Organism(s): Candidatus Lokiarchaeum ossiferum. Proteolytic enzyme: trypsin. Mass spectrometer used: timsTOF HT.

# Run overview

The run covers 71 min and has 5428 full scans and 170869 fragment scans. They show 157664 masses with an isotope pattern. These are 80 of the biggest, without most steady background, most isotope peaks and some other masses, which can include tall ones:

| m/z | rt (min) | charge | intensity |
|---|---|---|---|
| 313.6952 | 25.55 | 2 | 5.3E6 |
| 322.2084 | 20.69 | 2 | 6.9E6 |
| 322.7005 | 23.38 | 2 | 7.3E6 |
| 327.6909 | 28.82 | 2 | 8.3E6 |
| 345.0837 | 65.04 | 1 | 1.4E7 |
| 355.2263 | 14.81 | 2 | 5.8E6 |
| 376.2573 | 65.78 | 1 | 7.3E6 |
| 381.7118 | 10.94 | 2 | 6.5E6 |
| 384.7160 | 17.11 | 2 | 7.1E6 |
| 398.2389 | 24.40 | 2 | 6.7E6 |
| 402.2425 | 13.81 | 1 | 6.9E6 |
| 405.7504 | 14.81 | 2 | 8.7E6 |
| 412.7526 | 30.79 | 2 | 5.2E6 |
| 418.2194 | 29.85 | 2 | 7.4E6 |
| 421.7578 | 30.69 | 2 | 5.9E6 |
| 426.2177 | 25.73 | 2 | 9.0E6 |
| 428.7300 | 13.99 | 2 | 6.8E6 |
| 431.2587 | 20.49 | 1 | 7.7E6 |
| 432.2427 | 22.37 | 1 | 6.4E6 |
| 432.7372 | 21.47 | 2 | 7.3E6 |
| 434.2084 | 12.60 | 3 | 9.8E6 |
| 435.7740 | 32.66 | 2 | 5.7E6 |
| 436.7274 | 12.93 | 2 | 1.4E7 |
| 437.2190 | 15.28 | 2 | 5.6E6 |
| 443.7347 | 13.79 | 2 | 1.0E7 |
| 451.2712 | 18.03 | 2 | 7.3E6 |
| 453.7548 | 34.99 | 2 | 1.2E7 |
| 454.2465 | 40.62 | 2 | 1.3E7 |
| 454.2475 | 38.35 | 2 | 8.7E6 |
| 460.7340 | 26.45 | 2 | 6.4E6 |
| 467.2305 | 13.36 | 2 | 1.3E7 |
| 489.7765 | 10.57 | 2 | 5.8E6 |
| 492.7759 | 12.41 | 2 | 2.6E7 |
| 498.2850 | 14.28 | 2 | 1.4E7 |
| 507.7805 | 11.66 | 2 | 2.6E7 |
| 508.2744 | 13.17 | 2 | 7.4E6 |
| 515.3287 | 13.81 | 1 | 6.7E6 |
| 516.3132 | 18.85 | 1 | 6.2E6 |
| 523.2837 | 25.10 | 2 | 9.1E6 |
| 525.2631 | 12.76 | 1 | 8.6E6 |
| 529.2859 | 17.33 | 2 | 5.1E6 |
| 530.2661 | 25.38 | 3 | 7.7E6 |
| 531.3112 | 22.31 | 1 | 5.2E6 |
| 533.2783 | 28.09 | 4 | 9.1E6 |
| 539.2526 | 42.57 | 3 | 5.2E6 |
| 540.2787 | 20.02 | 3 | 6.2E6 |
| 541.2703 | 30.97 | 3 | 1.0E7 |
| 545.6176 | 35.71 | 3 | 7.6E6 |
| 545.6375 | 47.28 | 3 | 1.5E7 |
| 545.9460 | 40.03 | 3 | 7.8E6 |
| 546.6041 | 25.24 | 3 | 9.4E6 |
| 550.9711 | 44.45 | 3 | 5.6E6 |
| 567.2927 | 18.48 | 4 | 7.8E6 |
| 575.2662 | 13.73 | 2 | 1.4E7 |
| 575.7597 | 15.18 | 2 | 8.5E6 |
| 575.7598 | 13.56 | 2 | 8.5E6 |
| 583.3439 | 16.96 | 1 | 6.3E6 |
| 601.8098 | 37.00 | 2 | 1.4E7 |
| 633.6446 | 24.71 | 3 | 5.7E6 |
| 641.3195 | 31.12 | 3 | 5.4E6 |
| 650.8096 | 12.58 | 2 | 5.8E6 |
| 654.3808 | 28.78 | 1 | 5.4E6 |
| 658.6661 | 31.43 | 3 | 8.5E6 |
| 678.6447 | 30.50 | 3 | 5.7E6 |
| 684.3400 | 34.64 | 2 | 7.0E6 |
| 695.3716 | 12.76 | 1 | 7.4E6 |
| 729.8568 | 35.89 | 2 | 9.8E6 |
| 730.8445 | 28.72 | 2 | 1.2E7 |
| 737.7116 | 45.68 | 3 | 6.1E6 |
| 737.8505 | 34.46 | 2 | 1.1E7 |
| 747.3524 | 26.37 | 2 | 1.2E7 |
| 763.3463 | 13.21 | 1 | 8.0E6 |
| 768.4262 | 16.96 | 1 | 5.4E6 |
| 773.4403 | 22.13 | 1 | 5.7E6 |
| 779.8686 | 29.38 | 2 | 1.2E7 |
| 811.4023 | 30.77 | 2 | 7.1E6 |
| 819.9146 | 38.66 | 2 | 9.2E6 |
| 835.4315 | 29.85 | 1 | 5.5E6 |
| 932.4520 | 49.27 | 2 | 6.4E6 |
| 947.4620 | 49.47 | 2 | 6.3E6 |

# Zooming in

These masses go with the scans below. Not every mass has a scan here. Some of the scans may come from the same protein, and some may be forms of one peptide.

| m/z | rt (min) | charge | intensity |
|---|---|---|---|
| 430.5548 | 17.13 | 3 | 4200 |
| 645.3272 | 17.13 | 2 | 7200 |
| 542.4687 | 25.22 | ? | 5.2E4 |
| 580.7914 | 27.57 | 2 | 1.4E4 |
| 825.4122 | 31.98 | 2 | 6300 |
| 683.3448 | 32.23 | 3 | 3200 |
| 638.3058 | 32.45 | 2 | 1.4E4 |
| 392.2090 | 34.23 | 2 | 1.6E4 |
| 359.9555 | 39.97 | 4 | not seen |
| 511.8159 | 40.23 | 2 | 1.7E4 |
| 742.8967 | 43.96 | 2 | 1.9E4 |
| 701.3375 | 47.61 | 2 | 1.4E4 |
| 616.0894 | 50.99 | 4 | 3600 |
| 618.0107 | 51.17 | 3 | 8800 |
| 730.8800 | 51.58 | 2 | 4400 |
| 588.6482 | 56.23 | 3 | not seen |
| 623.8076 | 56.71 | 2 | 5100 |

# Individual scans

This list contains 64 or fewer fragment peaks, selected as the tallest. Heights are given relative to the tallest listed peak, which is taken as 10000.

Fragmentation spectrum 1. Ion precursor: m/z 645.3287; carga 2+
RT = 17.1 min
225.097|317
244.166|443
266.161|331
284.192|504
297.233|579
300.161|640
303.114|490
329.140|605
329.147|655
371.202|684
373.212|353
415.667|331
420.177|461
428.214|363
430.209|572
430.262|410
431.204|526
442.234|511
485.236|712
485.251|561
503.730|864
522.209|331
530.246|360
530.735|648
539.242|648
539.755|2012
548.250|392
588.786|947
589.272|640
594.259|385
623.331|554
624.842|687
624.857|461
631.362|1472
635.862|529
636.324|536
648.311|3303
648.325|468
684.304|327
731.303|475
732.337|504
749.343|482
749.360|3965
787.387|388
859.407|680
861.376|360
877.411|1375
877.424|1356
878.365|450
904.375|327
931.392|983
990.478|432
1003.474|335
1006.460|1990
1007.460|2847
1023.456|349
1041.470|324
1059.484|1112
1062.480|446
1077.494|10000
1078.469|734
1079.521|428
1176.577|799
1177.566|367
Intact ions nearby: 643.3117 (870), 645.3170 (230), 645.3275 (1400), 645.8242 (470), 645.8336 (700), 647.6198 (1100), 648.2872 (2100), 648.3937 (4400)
First choice: IVAEQTYNSHK, secure
Ion assignments:
m/z 225.097: int SH
m/z 266.161: y2-H2O
m/z 284.192: b3
m/z 329.147: int AEQ
m/z 371.202: y3
m/z 428.214: int VAEQ
m/z 430.209: y7-H2O^2+
m/z 485.251: y4
m/z 503.730: y8^2+
m/z 530.246: y9-H2O^2+
m/z 530.735: y9-NH3^2+
m/z 539.242: y9^2+
m/z 588.786: y10^2+
m/z 636.324: p-H2O^2+
m/z 648.311: y5
m/z 732.337: y6-NH3
m/z 749.360: y6
m/z 787.387: b7-H2O
m/z 859.407: y7-H2O
m/z 877.411: y7
m/z 1006.460: y8
m/z 1059.484: y9-H2O
m/z 1077.494: y9
m/z 1176.577: y10

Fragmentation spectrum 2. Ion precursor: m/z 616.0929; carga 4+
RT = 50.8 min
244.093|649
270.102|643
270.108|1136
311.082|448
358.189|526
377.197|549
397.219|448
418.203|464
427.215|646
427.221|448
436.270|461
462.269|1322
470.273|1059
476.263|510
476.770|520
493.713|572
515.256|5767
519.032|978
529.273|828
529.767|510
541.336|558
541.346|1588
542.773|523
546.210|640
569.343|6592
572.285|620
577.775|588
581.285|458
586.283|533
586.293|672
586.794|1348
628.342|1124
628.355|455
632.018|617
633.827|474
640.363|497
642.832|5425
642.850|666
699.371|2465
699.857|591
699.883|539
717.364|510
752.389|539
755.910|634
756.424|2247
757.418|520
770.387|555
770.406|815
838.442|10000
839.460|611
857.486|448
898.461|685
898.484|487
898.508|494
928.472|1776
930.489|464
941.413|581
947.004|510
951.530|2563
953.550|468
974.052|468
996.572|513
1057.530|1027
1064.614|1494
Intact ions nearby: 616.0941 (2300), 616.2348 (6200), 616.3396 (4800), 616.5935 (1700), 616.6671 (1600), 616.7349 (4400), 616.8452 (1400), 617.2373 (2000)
First choice: AREIVPGDLLILNEGDKIPADGR, secure
Ion assignments:
m/z 244.093: int NE
m/z 270.108: int PGD
m/z 418.203: y4
m/z 470.273: b4
m/z 476.263: b9^2+
m/z 515.256: y5
m/z 529.273: y10^2+
m/z 541.346: a5
m/z 569.343: b5
m/z 577.775: y11-NH3^2+
m/z 586.293: y11^2+
m/z 628.342: y6
m/z 633.827: y12-H2O^2+
m/z 642.832: y12^2+
m/z 699.371: y13^2+
m/z 755.910: y14^2+
m/z 756.424: y7
m/z 838.442: b8
m/z 898.484: y17^2+
m/z 928.472: y9
m/z 947.004: y18^2+
m/z 951.530: b9
m/z 974.052: b18^2+
m/z 1057.530: y10
m/z 1064.614: b10

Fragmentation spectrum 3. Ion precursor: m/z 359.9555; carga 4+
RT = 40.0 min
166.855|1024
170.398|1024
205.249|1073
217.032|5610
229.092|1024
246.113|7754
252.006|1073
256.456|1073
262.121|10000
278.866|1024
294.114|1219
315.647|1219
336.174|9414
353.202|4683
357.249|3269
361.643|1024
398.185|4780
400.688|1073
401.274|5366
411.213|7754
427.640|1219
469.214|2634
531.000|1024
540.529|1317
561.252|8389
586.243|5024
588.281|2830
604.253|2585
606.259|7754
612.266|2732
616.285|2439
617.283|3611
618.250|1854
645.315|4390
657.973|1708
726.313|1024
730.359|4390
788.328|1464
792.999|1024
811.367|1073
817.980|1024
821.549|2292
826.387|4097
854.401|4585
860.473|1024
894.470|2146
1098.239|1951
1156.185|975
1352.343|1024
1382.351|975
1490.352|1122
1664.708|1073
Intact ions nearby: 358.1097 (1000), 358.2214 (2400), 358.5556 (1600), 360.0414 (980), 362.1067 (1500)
First choice: PYHAFTHIIPLK, uncertain
Ion assignments:
m/z 357.249: y3
m/z 398.185: b3
m/z 469.214: b4
m/z 616.285: b5
m/z 854.401: b7

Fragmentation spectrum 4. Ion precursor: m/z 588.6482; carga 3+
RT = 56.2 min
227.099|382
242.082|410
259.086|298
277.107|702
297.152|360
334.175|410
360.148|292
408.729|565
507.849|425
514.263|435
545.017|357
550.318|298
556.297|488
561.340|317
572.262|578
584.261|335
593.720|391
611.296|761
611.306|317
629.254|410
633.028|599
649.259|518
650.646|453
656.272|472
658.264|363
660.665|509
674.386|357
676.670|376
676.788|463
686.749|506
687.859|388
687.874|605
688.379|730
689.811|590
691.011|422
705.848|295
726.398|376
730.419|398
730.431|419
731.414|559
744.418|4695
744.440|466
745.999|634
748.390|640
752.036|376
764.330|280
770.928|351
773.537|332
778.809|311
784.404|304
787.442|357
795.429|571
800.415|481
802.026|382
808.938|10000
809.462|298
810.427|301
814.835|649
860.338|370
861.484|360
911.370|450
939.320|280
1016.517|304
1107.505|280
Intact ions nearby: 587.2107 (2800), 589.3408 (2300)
First choice: FRTLTELVREELEE, probable
Ion assignments:
m/z 277.107: y2
m/z 514.263: int VREE
m/z 550.318: b9-NH3^2+
m/z 687.874: b11^2+
m/z 688.379: b11^2+ 13C
m/z 744.418: b12^2+
m/z 808.938: b13^2+
m/z 861.484: b7

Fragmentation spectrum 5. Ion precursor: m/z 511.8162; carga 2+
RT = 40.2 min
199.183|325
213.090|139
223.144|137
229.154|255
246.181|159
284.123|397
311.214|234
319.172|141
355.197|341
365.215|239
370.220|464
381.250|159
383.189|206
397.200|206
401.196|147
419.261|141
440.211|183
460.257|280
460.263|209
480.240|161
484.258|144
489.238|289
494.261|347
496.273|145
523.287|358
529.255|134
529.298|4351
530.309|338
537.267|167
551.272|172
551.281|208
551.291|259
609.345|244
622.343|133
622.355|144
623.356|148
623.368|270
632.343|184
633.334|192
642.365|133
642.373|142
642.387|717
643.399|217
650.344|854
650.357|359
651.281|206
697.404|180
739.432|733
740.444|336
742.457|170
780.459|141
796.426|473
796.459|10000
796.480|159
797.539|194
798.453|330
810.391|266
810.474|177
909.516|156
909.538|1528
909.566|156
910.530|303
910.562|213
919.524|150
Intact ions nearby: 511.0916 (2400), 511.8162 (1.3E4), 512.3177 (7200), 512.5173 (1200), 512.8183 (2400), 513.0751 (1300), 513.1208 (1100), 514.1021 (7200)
First choice: IIGPLPDAVK, secure
Ion assignments:
m/z 199.183: a2
m/z 229.154: y2-NH3
m/z 246.181: y2
m/z 284.123: int PDA
m/z 365.215: int GPLP
m/z 370.220: y7^2+
m/z 381.250: b4
m/z 383.189: int PDAV
m/z 494.261: int PLPDA
m/z 529.298: y5
m/z 642.387: y6
m/z 739.432: y7
m/z 796.459: y8
m/z 909.538: y9

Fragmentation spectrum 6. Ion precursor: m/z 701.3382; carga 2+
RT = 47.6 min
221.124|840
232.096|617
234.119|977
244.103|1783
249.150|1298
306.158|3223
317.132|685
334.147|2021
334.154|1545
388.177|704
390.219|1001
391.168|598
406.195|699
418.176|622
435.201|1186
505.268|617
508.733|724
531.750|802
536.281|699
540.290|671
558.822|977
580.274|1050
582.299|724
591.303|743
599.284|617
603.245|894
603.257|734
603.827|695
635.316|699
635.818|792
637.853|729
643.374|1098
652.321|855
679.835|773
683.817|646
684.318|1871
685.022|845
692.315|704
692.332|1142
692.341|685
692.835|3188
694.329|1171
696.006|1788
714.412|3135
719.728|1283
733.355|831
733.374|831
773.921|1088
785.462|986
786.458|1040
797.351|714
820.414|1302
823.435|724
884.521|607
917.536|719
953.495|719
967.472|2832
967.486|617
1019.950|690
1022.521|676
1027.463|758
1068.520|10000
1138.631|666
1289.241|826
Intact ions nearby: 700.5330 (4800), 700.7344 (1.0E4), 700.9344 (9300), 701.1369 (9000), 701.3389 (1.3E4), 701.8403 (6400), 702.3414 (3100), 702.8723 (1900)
First choice: WFTFSTEQVEK, secure
Ion assignments:
m/z 306.158: a2
m/z 334.154: b2
m/z 435.201: b3
m/z 599.284: y10-H2O^2+
m/z 692.332: p-H2O^2+
m/z 692.835: p-NH3^2+
m/z 733.374: y6
m/z 820.414: y7
m/z 967.472: y8
m/z 1027.463: b8
m/z 1068.520: y9

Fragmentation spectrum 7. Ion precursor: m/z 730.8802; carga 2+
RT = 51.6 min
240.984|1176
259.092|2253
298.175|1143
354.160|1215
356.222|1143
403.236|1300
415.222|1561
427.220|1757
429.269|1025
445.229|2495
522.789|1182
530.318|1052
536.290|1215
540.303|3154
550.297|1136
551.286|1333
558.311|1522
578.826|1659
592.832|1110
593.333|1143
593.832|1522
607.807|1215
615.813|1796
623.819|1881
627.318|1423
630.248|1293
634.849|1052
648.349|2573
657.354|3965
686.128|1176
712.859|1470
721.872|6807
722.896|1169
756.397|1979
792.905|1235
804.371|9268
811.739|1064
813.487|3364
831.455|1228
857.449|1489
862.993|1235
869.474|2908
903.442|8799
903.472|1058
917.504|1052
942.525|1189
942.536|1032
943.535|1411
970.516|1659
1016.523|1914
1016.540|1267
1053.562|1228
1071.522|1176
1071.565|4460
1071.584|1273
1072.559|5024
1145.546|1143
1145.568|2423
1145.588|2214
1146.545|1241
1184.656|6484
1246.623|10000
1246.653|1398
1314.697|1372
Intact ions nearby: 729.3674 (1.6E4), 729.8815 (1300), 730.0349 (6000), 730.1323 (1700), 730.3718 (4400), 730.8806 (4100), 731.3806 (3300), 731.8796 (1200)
Relative to scan 4, this peptide measures about 303.18 Da lighter. Shifted by that mass, divided by the ion's charge: scan 4's b7 to 558.311 (b5 here), b11^2+ to 536.290 (b9^2+ here), b12^2+ to 592.832 (b10^2+ here), b13^2+ to 657.354 (b11^2+ here).
First choice: TLTELVREELEE, secure
Ion assignments:
m/z 259.092: y2-H2O
m/z 298.175: b3-H2O
m/z 427.220: b4-H2O
m/z 445.229: b4
m/z 530.318: a5
m/z 536.290: b9^2+
m/z 540.303: b5-H2O
m/z 558.311: b5
m/z 592.832: b10^2+
m/z 593.333: b10^2+ 13C
m/z 593.832: b10^2+ 13C2
m/z 623.819: y10^2+
m/z 648.349: b11-H2O^2+
m/z 657.354: b11^2+
m/z 721.872: p-H2O^2+
m/z 804.371: y6
m/z 813.487: b7
m/z 903.442: y7
m/z 942.525: b8
m/z 943.535: b8 13C
m/z 1016.523: y8
m/z 1053.562: b9-H2O
m/z 1071.565: b9
m/z 1072.559: b9 13C
m/z 1145.568: y9
m/z 1184.656: b10
m/z 1246.623: y10

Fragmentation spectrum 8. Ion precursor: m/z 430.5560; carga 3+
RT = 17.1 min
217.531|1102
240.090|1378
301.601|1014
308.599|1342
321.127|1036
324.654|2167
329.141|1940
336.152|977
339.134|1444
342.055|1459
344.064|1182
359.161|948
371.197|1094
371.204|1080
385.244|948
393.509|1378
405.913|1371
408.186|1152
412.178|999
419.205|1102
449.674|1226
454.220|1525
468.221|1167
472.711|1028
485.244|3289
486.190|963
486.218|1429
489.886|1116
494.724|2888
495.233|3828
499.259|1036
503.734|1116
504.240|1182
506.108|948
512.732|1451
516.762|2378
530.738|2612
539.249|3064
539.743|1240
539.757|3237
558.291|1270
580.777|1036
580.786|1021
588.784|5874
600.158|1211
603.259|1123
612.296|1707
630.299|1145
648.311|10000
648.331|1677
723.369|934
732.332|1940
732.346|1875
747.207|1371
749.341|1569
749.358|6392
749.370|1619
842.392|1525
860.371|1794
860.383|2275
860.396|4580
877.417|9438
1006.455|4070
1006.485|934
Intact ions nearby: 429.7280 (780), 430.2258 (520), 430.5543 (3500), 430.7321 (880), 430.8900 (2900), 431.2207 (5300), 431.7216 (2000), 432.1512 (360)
The same neutral mass as scan 1, in a different charge state and at about the same time. Shared peaks include scan 1's y4, y5, y6, y7, y8, y8^2+, y9^2+ and y10^2+.
First choice: IVAEQTYNSHK, secure
Ion assignments:
m/z 371.204: y3
m/z 468.221: y4-NH3
m/z 485.244: y4
m/z 494.724: y8-H2O^2+
m/z 503.734: y8^2+
m/z 504.240: y8^2+ 13C
m/z 530.738: y9-NH3^2+
m/z 539.249: y9^2+
m/z 588.784: y10^2+
m/z 630.299: y5-H2O
m/z 648.311: y5
m/z 732.332: y6-NH3
m/z 749.358: y6
m/z 860.396: y7-NH3
m/z 877.417: y7
m/z 1006.455: y8
m/z 1006.485: b9

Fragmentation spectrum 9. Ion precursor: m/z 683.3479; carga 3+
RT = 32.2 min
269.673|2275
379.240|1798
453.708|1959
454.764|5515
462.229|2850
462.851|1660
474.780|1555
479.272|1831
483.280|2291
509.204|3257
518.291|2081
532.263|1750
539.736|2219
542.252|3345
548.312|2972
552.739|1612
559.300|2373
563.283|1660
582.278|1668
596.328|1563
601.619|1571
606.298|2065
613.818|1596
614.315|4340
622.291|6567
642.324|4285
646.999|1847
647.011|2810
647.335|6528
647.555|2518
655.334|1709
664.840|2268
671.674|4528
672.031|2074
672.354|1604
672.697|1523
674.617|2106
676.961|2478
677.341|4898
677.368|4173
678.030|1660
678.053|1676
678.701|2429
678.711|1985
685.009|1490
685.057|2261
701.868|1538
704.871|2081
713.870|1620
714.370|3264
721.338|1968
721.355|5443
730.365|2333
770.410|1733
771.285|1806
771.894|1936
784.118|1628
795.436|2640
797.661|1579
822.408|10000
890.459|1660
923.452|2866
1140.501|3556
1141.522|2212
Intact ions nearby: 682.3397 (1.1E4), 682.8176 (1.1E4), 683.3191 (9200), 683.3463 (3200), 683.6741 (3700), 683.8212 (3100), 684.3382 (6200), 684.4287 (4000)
First choice: KLHSVETLGC[+57.0215]TTVIC[+57.0215]SDK, secure
Ion assignments:
m/z 379.240: b3
m/z 453.708: y8-NH3^2+
m/z 454.764: b8^2+
m/z 462.229: y8^2+
m/z 483.280: b9^2+
m/z 509.204: y4
m/z 542.252: y9^2+
m/z 548.312: b5-NH3
m/z 563.283: b10^2+
m/z 613.818: b11^2+
m/z 622.291: y5
m/z 655.334: b12-H2O^2+
m/z 677.341: p-H2O^3+
m/z 677.368: b6-NH3
m/z 704.871: b13-H2O^2+
m/z 713.870: b13^2+
m/z 721.355: y6
m/z 770.410: b14^2+
m/z 795.436: b7
m/z 822.408: y7
m/z 923.452: y8
m/z 1140.501: y10

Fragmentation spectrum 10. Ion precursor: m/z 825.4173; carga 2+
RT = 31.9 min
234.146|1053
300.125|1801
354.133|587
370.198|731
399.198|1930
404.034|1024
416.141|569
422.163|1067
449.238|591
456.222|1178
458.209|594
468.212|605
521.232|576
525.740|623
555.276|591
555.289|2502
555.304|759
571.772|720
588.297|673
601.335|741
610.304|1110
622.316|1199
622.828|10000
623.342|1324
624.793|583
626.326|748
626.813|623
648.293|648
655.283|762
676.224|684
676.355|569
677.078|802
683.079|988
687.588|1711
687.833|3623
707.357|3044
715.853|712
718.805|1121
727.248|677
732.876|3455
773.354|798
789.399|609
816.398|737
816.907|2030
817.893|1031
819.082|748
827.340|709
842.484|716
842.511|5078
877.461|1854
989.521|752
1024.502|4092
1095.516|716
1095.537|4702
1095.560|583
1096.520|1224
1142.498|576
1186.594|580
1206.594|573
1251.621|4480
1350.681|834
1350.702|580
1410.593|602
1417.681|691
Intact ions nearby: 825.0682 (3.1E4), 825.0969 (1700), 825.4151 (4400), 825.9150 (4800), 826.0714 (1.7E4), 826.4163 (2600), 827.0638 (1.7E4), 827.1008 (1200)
First choice: NANVGVAM[+15.9949]GITGTDVSK, secure
Ion assignments:
m/z 234.146: y2
m/z 300.125: b3
m/z 399.198: b4
m/z 456.222: b5
m/z 555.289: b6
m/z 588.297: y6-H2O
m/z 626.326: b7
m/z 707.357: y7
m/z 732.876: y15^2+
m/z 773.354: b8
m/z 816.398: p-H2O^2+
m/z 816.907: p-NH3^2+
m/z 877.461: y9
m/z 1024.502: y10
m/z 1095.537: y11
m/z 1251.621: y13
m/z 1350.702: y14

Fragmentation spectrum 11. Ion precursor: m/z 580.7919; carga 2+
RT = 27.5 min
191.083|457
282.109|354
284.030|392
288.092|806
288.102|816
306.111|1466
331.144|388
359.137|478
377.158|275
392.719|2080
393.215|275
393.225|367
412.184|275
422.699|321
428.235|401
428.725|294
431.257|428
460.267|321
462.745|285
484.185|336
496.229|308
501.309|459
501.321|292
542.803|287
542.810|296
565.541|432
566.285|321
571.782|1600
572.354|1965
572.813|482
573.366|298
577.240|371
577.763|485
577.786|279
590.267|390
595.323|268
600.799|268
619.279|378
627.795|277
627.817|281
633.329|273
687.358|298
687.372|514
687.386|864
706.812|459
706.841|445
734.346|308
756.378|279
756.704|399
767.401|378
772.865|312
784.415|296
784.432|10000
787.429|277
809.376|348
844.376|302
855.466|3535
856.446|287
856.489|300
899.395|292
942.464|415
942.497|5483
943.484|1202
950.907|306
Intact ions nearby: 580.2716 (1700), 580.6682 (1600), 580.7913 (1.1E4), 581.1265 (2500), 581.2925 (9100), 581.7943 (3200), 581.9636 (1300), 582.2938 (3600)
First choice: SMSAPDAQVVR, secure
Ion assignments:
m/z 191.083: a2
m/z 288.102: b3-H2O
m/z 306.111: b3
m/z 359.137: b4-H2O
m/z 392.719: y7^2+
m/z 412.184: int PDAQ
m/z 428.235: y8^2+
m/z 462.745: y9-H2O^2+
m/z 501.309: y4
m/z 571.782: p-H2O^2+
m/z 572.354: y5
m/z 687.372: y6
m/z 767.401: y7-NH3
m/z 784.432: y7
m/z 855.466: y8
m/z 942.497: y9

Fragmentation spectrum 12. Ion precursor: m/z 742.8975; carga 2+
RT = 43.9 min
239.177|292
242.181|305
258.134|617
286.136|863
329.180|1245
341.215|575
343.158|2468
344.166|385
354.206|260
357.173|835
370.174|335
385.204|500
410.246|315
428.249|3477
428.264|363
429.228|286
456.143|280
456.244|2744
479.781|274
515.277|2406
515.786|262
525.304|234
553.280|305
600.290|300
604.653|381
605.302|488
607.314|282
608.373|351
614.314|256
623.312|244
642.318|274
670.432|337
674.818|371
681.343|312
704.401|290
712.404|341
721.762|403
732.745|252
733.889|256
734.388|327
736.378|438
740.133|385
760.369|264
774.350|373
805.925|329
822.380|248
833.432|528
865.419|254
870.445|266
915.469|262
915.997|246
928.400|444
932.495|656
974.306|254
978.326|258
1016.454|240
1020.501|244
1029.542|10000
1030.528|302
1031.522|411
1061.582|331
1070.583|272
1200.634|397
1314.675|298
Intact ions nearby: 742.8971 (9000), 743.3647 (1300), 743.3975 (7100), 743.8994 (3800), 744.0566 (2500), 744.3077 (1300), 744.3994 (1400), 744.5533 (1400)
First choice: VADGIPVEVESIEK, secure
Ion assignments:
m/z 286.136: b3
m/z 343.158: b4
m/z 357.173: int ADGI
m/z 428.249: a5
m/z 456.244: b5
m/z 515.277: y9^2+
m/z 605.302: y5
m/z 733.889: p-H2O^2+
m/z 734.388: p-NH3^2+
m/z 833.432: y7
m/z 915.469: y8-NH3
m/z 932.495: y8
m/z 1029.542: y9
m/z 1314.675: y12

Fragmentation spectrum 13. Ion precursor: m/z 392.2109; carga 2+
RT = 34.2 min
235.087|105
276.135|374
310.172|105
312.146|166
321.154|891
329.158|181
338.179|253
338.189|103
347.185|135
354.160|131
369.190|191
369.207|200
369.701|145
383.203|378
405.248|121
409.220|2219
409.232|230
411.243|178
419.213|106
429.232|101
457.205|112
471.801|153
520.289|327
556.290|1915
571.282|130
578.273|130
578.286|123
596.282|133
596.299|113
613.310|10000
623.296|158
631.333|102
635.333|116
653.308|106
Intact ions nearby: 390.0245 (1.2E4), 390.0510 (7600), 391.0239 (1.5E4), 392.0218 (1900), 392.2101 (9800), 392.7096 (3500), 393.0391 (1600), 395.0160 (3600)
First choice: GLGFAYR, secure
Ion assignments:
m/z 276.135: int GFA
m/z 321.154: y2-NH3
m/z 338.179: y2
m/z 383.203: p-H2O^2+
m/z 409.220: y3
m/z 556.290: y4
m/z 596.282: y5-NH3
m/z 613.310: y5

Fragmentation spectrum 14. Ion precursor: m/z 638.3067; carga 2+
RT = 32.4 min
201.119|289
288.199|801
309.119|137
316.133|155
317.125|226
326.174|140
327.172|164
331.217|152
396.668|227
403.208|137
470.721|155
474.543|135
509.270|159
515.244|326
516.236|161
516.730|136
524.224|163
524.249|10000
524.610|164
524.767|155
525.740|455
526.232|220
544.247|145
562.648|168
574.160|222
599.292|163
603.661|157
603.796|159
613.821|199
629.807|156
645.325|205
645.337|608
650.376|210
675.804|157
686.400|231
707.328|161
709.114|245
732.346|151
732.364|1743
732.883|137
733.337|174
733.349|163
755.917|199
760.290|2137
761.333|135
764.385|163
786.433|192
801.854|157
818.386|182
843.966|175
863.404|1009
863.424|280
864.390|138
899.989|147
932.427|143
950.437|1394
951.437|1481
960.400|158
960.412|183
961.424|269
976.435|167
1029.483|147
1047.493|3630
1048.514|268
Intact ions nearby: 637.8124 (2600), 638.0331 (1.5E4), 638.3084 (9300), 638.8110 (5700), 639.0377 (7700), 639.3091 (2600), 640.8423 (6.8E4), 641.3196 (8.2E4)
First choice: DIPSMSNQDIR, secure
Ion assignments:
m/z 288.199: y2
m/z 316.133: int PSM
m/z 326.174: b3
m/z 515.244: y9-H2O^2+
m/z 524.249: y9^2+
m/z 526.232: b5-H2O
m/z 544.247: b5
m/z 645.337: y5
m/z 732.364: y6
m/z 863.404: y7
m/z 932.427: y8-H2O
m/z 950.437: y8
m/z 951.437: y8 13C
m/z 1029.483: y9-H2O
m/z 1047.493: y9

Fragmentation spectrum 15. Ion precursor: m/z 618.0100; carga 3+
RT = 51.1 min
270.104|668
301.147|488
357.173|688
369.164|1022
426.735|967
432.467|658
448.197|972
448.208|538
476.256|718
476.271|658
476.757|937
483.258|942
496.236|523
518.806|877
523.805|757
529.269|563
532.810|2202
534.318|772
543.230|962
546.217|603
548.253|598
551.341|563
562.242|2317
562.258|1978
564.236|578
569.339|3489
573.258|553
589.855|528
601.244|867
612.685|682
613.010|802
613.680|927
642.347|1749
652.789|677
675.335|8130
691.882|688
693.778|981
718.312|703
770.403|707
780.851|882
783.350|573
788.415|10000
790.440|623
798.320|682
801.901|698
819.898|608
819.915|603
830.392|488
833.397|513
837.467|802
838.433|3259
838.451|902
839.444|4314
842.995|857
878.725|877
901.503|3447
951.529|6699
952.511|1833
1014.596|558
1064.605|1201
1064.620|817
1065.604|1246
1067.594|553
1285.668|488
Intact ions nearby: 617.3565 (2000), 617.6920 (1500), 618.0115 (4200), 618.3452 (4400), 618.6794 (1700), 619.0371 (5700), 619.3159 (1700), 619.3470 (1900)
Compared with scan 2, this peptide measures about 609.33 Da lighter. Recurring here: that scan's b5, b8, b9, b9^2+ and b10. Shifted by that mass, divided by the ion's charge: that scan's y18^2+ to 642.347 (y12^2+ here).
First choice: AREIVPGDLLILNEGDK, secure
Ion assignments:
m/z 301.147: y3-H2O
m/z 448.208: y4
m/z 476.271: b9^2+
m/z 523.805: b10-H2O^2+
m/z 532.810: b10^2+
m/z 551.341: b5-H2O
m/z 562.242: y5
m/z 569.339: b5
m/z 642.347: y12^2+
m/z 675.335: y6
m/z 691.882: y13^2+
m/z 770.403: y7-H2O
m/z 788.415: y7
m/z 838.433: b8
m/z 901.503: y8
m/z 951.529: b9
m/z 1014.596: y9
m/z 1064.605: b10
m/z 1065.604: b10 13C

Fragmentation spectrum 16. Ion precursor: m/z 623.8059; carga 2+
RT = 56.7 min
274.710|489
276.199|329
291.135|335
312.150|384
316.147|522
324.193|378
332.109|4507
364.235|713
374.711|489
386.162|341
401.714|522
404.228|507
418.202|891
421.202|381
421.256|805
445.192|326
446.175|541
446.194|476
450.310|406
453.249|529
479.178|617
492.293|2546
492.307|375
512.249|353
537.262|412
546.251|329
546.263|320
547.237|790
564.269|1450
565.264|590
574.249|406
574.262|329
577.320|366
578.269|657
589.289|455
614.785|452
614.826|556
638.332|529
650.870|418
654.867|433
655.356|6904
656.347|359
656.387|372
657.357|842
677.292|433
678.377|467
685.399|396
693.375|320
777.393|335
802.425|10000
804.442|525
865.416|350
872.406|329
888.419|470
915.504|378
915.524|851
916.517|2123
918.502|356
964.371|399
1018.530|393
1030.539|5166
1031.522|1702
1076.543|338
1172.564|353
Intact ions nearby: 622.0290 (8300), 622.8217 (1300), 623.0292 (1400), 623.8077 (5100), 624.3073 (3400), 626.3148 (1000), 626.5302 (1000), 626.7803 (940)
First choice: SEDLFYAFVR, secure
Ion assignments:
m/z 332.109: b3
m/z 401.714: y6^2+
m/z 404.228: y3-NH3
m/z 421.256: y3
m/z 445.192: b4
m/z 492.293: y4
m/z 574.249: b5-H2O
m/z 638.332: y5-NH3
m/z 655.356: y5
m/z 802.425: y6
m/z 915.504: y7
m/z 1030.539: y8

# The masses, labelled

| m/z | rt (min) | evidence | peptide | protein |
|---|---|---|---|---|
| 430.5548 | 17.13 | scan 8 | IVAEQTYNSHK | PD(D/E)XK endonuclease domain-containing protein (A0ABY6HSL3) |
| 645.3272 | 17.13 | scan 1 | IVAEQTYNSHK | PD(D/E)XK endonuclease domain-containing protein (A0ABY6HSL3) |
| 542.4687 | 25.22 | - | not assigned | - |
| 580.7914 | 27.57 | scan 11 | SMSAPDAQVVR | Potassium-transporting ATPase ATP-binding subunit (A0ABY6HPD0) |
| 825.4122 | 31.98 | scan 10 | NANVGVAM[+15.9949]GITGTDVSK | Potassium-transporting ATPase ATP-binding subunit (A0ABY6HPD0) |
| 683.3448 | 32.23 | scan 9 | KLHSVETLGC[+57.0215]TTVIC[+57.0215]SDK | Potassium-transporting ATPase ATP-binding subunit (A0ABY6HPD0) |
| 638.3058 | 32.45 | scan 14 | DIPSMSNQDIR | Potassium-transporting ATPase ATP-binding subunit (A0ABY6HPD0) |
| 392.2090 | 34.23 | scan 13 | GLGFAYR | Potassium-transporting ATPase ATP-binding subunit (A0ABY6HPD0) |
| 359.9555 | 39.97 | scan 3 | PYHAFTHIIPLK (only a guess) | HTH arsR-type domain-containing protein (A0ABY6HYA0), if the peptide is right |
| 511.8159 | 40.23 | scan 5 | IIGPLPDAVK | SCP2 domain-containing protein (A0ABY6HWK6) |
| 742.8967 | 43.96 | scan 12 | VADGIPVEVESIEK | Potassium-transporting ATPase ATP-binding subunit (A0ABY6HPD0) |
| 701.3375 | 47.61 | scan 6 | WFTFSTEQVEK | Potassium-transporting ATPase ATP-binding subunit (A0ABY6HPD0) |
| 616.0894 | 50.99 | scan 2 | AREIVPGDLLILNEGDKIPADGR | Potassium-transporting ATPase ATP-binding subunit (A0ABY6HPD0) |
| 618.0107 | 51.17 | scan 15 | AREIVPGDLLILNEGDK | Potassium-transporting ATPase ATP-binding subunit (A0ABY6HPD0) |
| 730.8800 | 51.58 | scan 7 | TLTELVREELEE | SCP2 domain-containing protein (A0ABY6HWK6) |
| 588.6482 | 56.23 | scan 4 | FRTLTELVREELEE | SCP2 domain-containing protein (A0ABY6HWK6) |
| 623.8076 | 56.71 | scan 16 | SEDLFYAFVR | PD(D/E)XK endonuclease domain-containing protein (A0ABY6HSL3) |

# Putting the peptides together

- Scans 1, 8 and 16: 2 peptides of PD(D/E)XK endonuclease domain-containing protein (NEF87_002783, A0ABY6HSL3). These scans cover residues 74-83 and 100-110 of its 154 residues.
- Scans 2, 6, 9, 10, 11, 12, 13, 14 and 15: 9 peptides of Potassium-transporting ATPase ATP-binding subunit (NEF87_001576, A0ABY6HPD0). These scans cover residues 14-24, 132-142, 151-173, 344-361, 534-554, 618-628 and 670-686 of its 961 residues.
- Scans 4, 5 and 7: 3 peptides of SCP2 domain-containing protein (NEF87_003517, A0ABY6HWK6). These scans cover residues 115-138 of its 138 residues.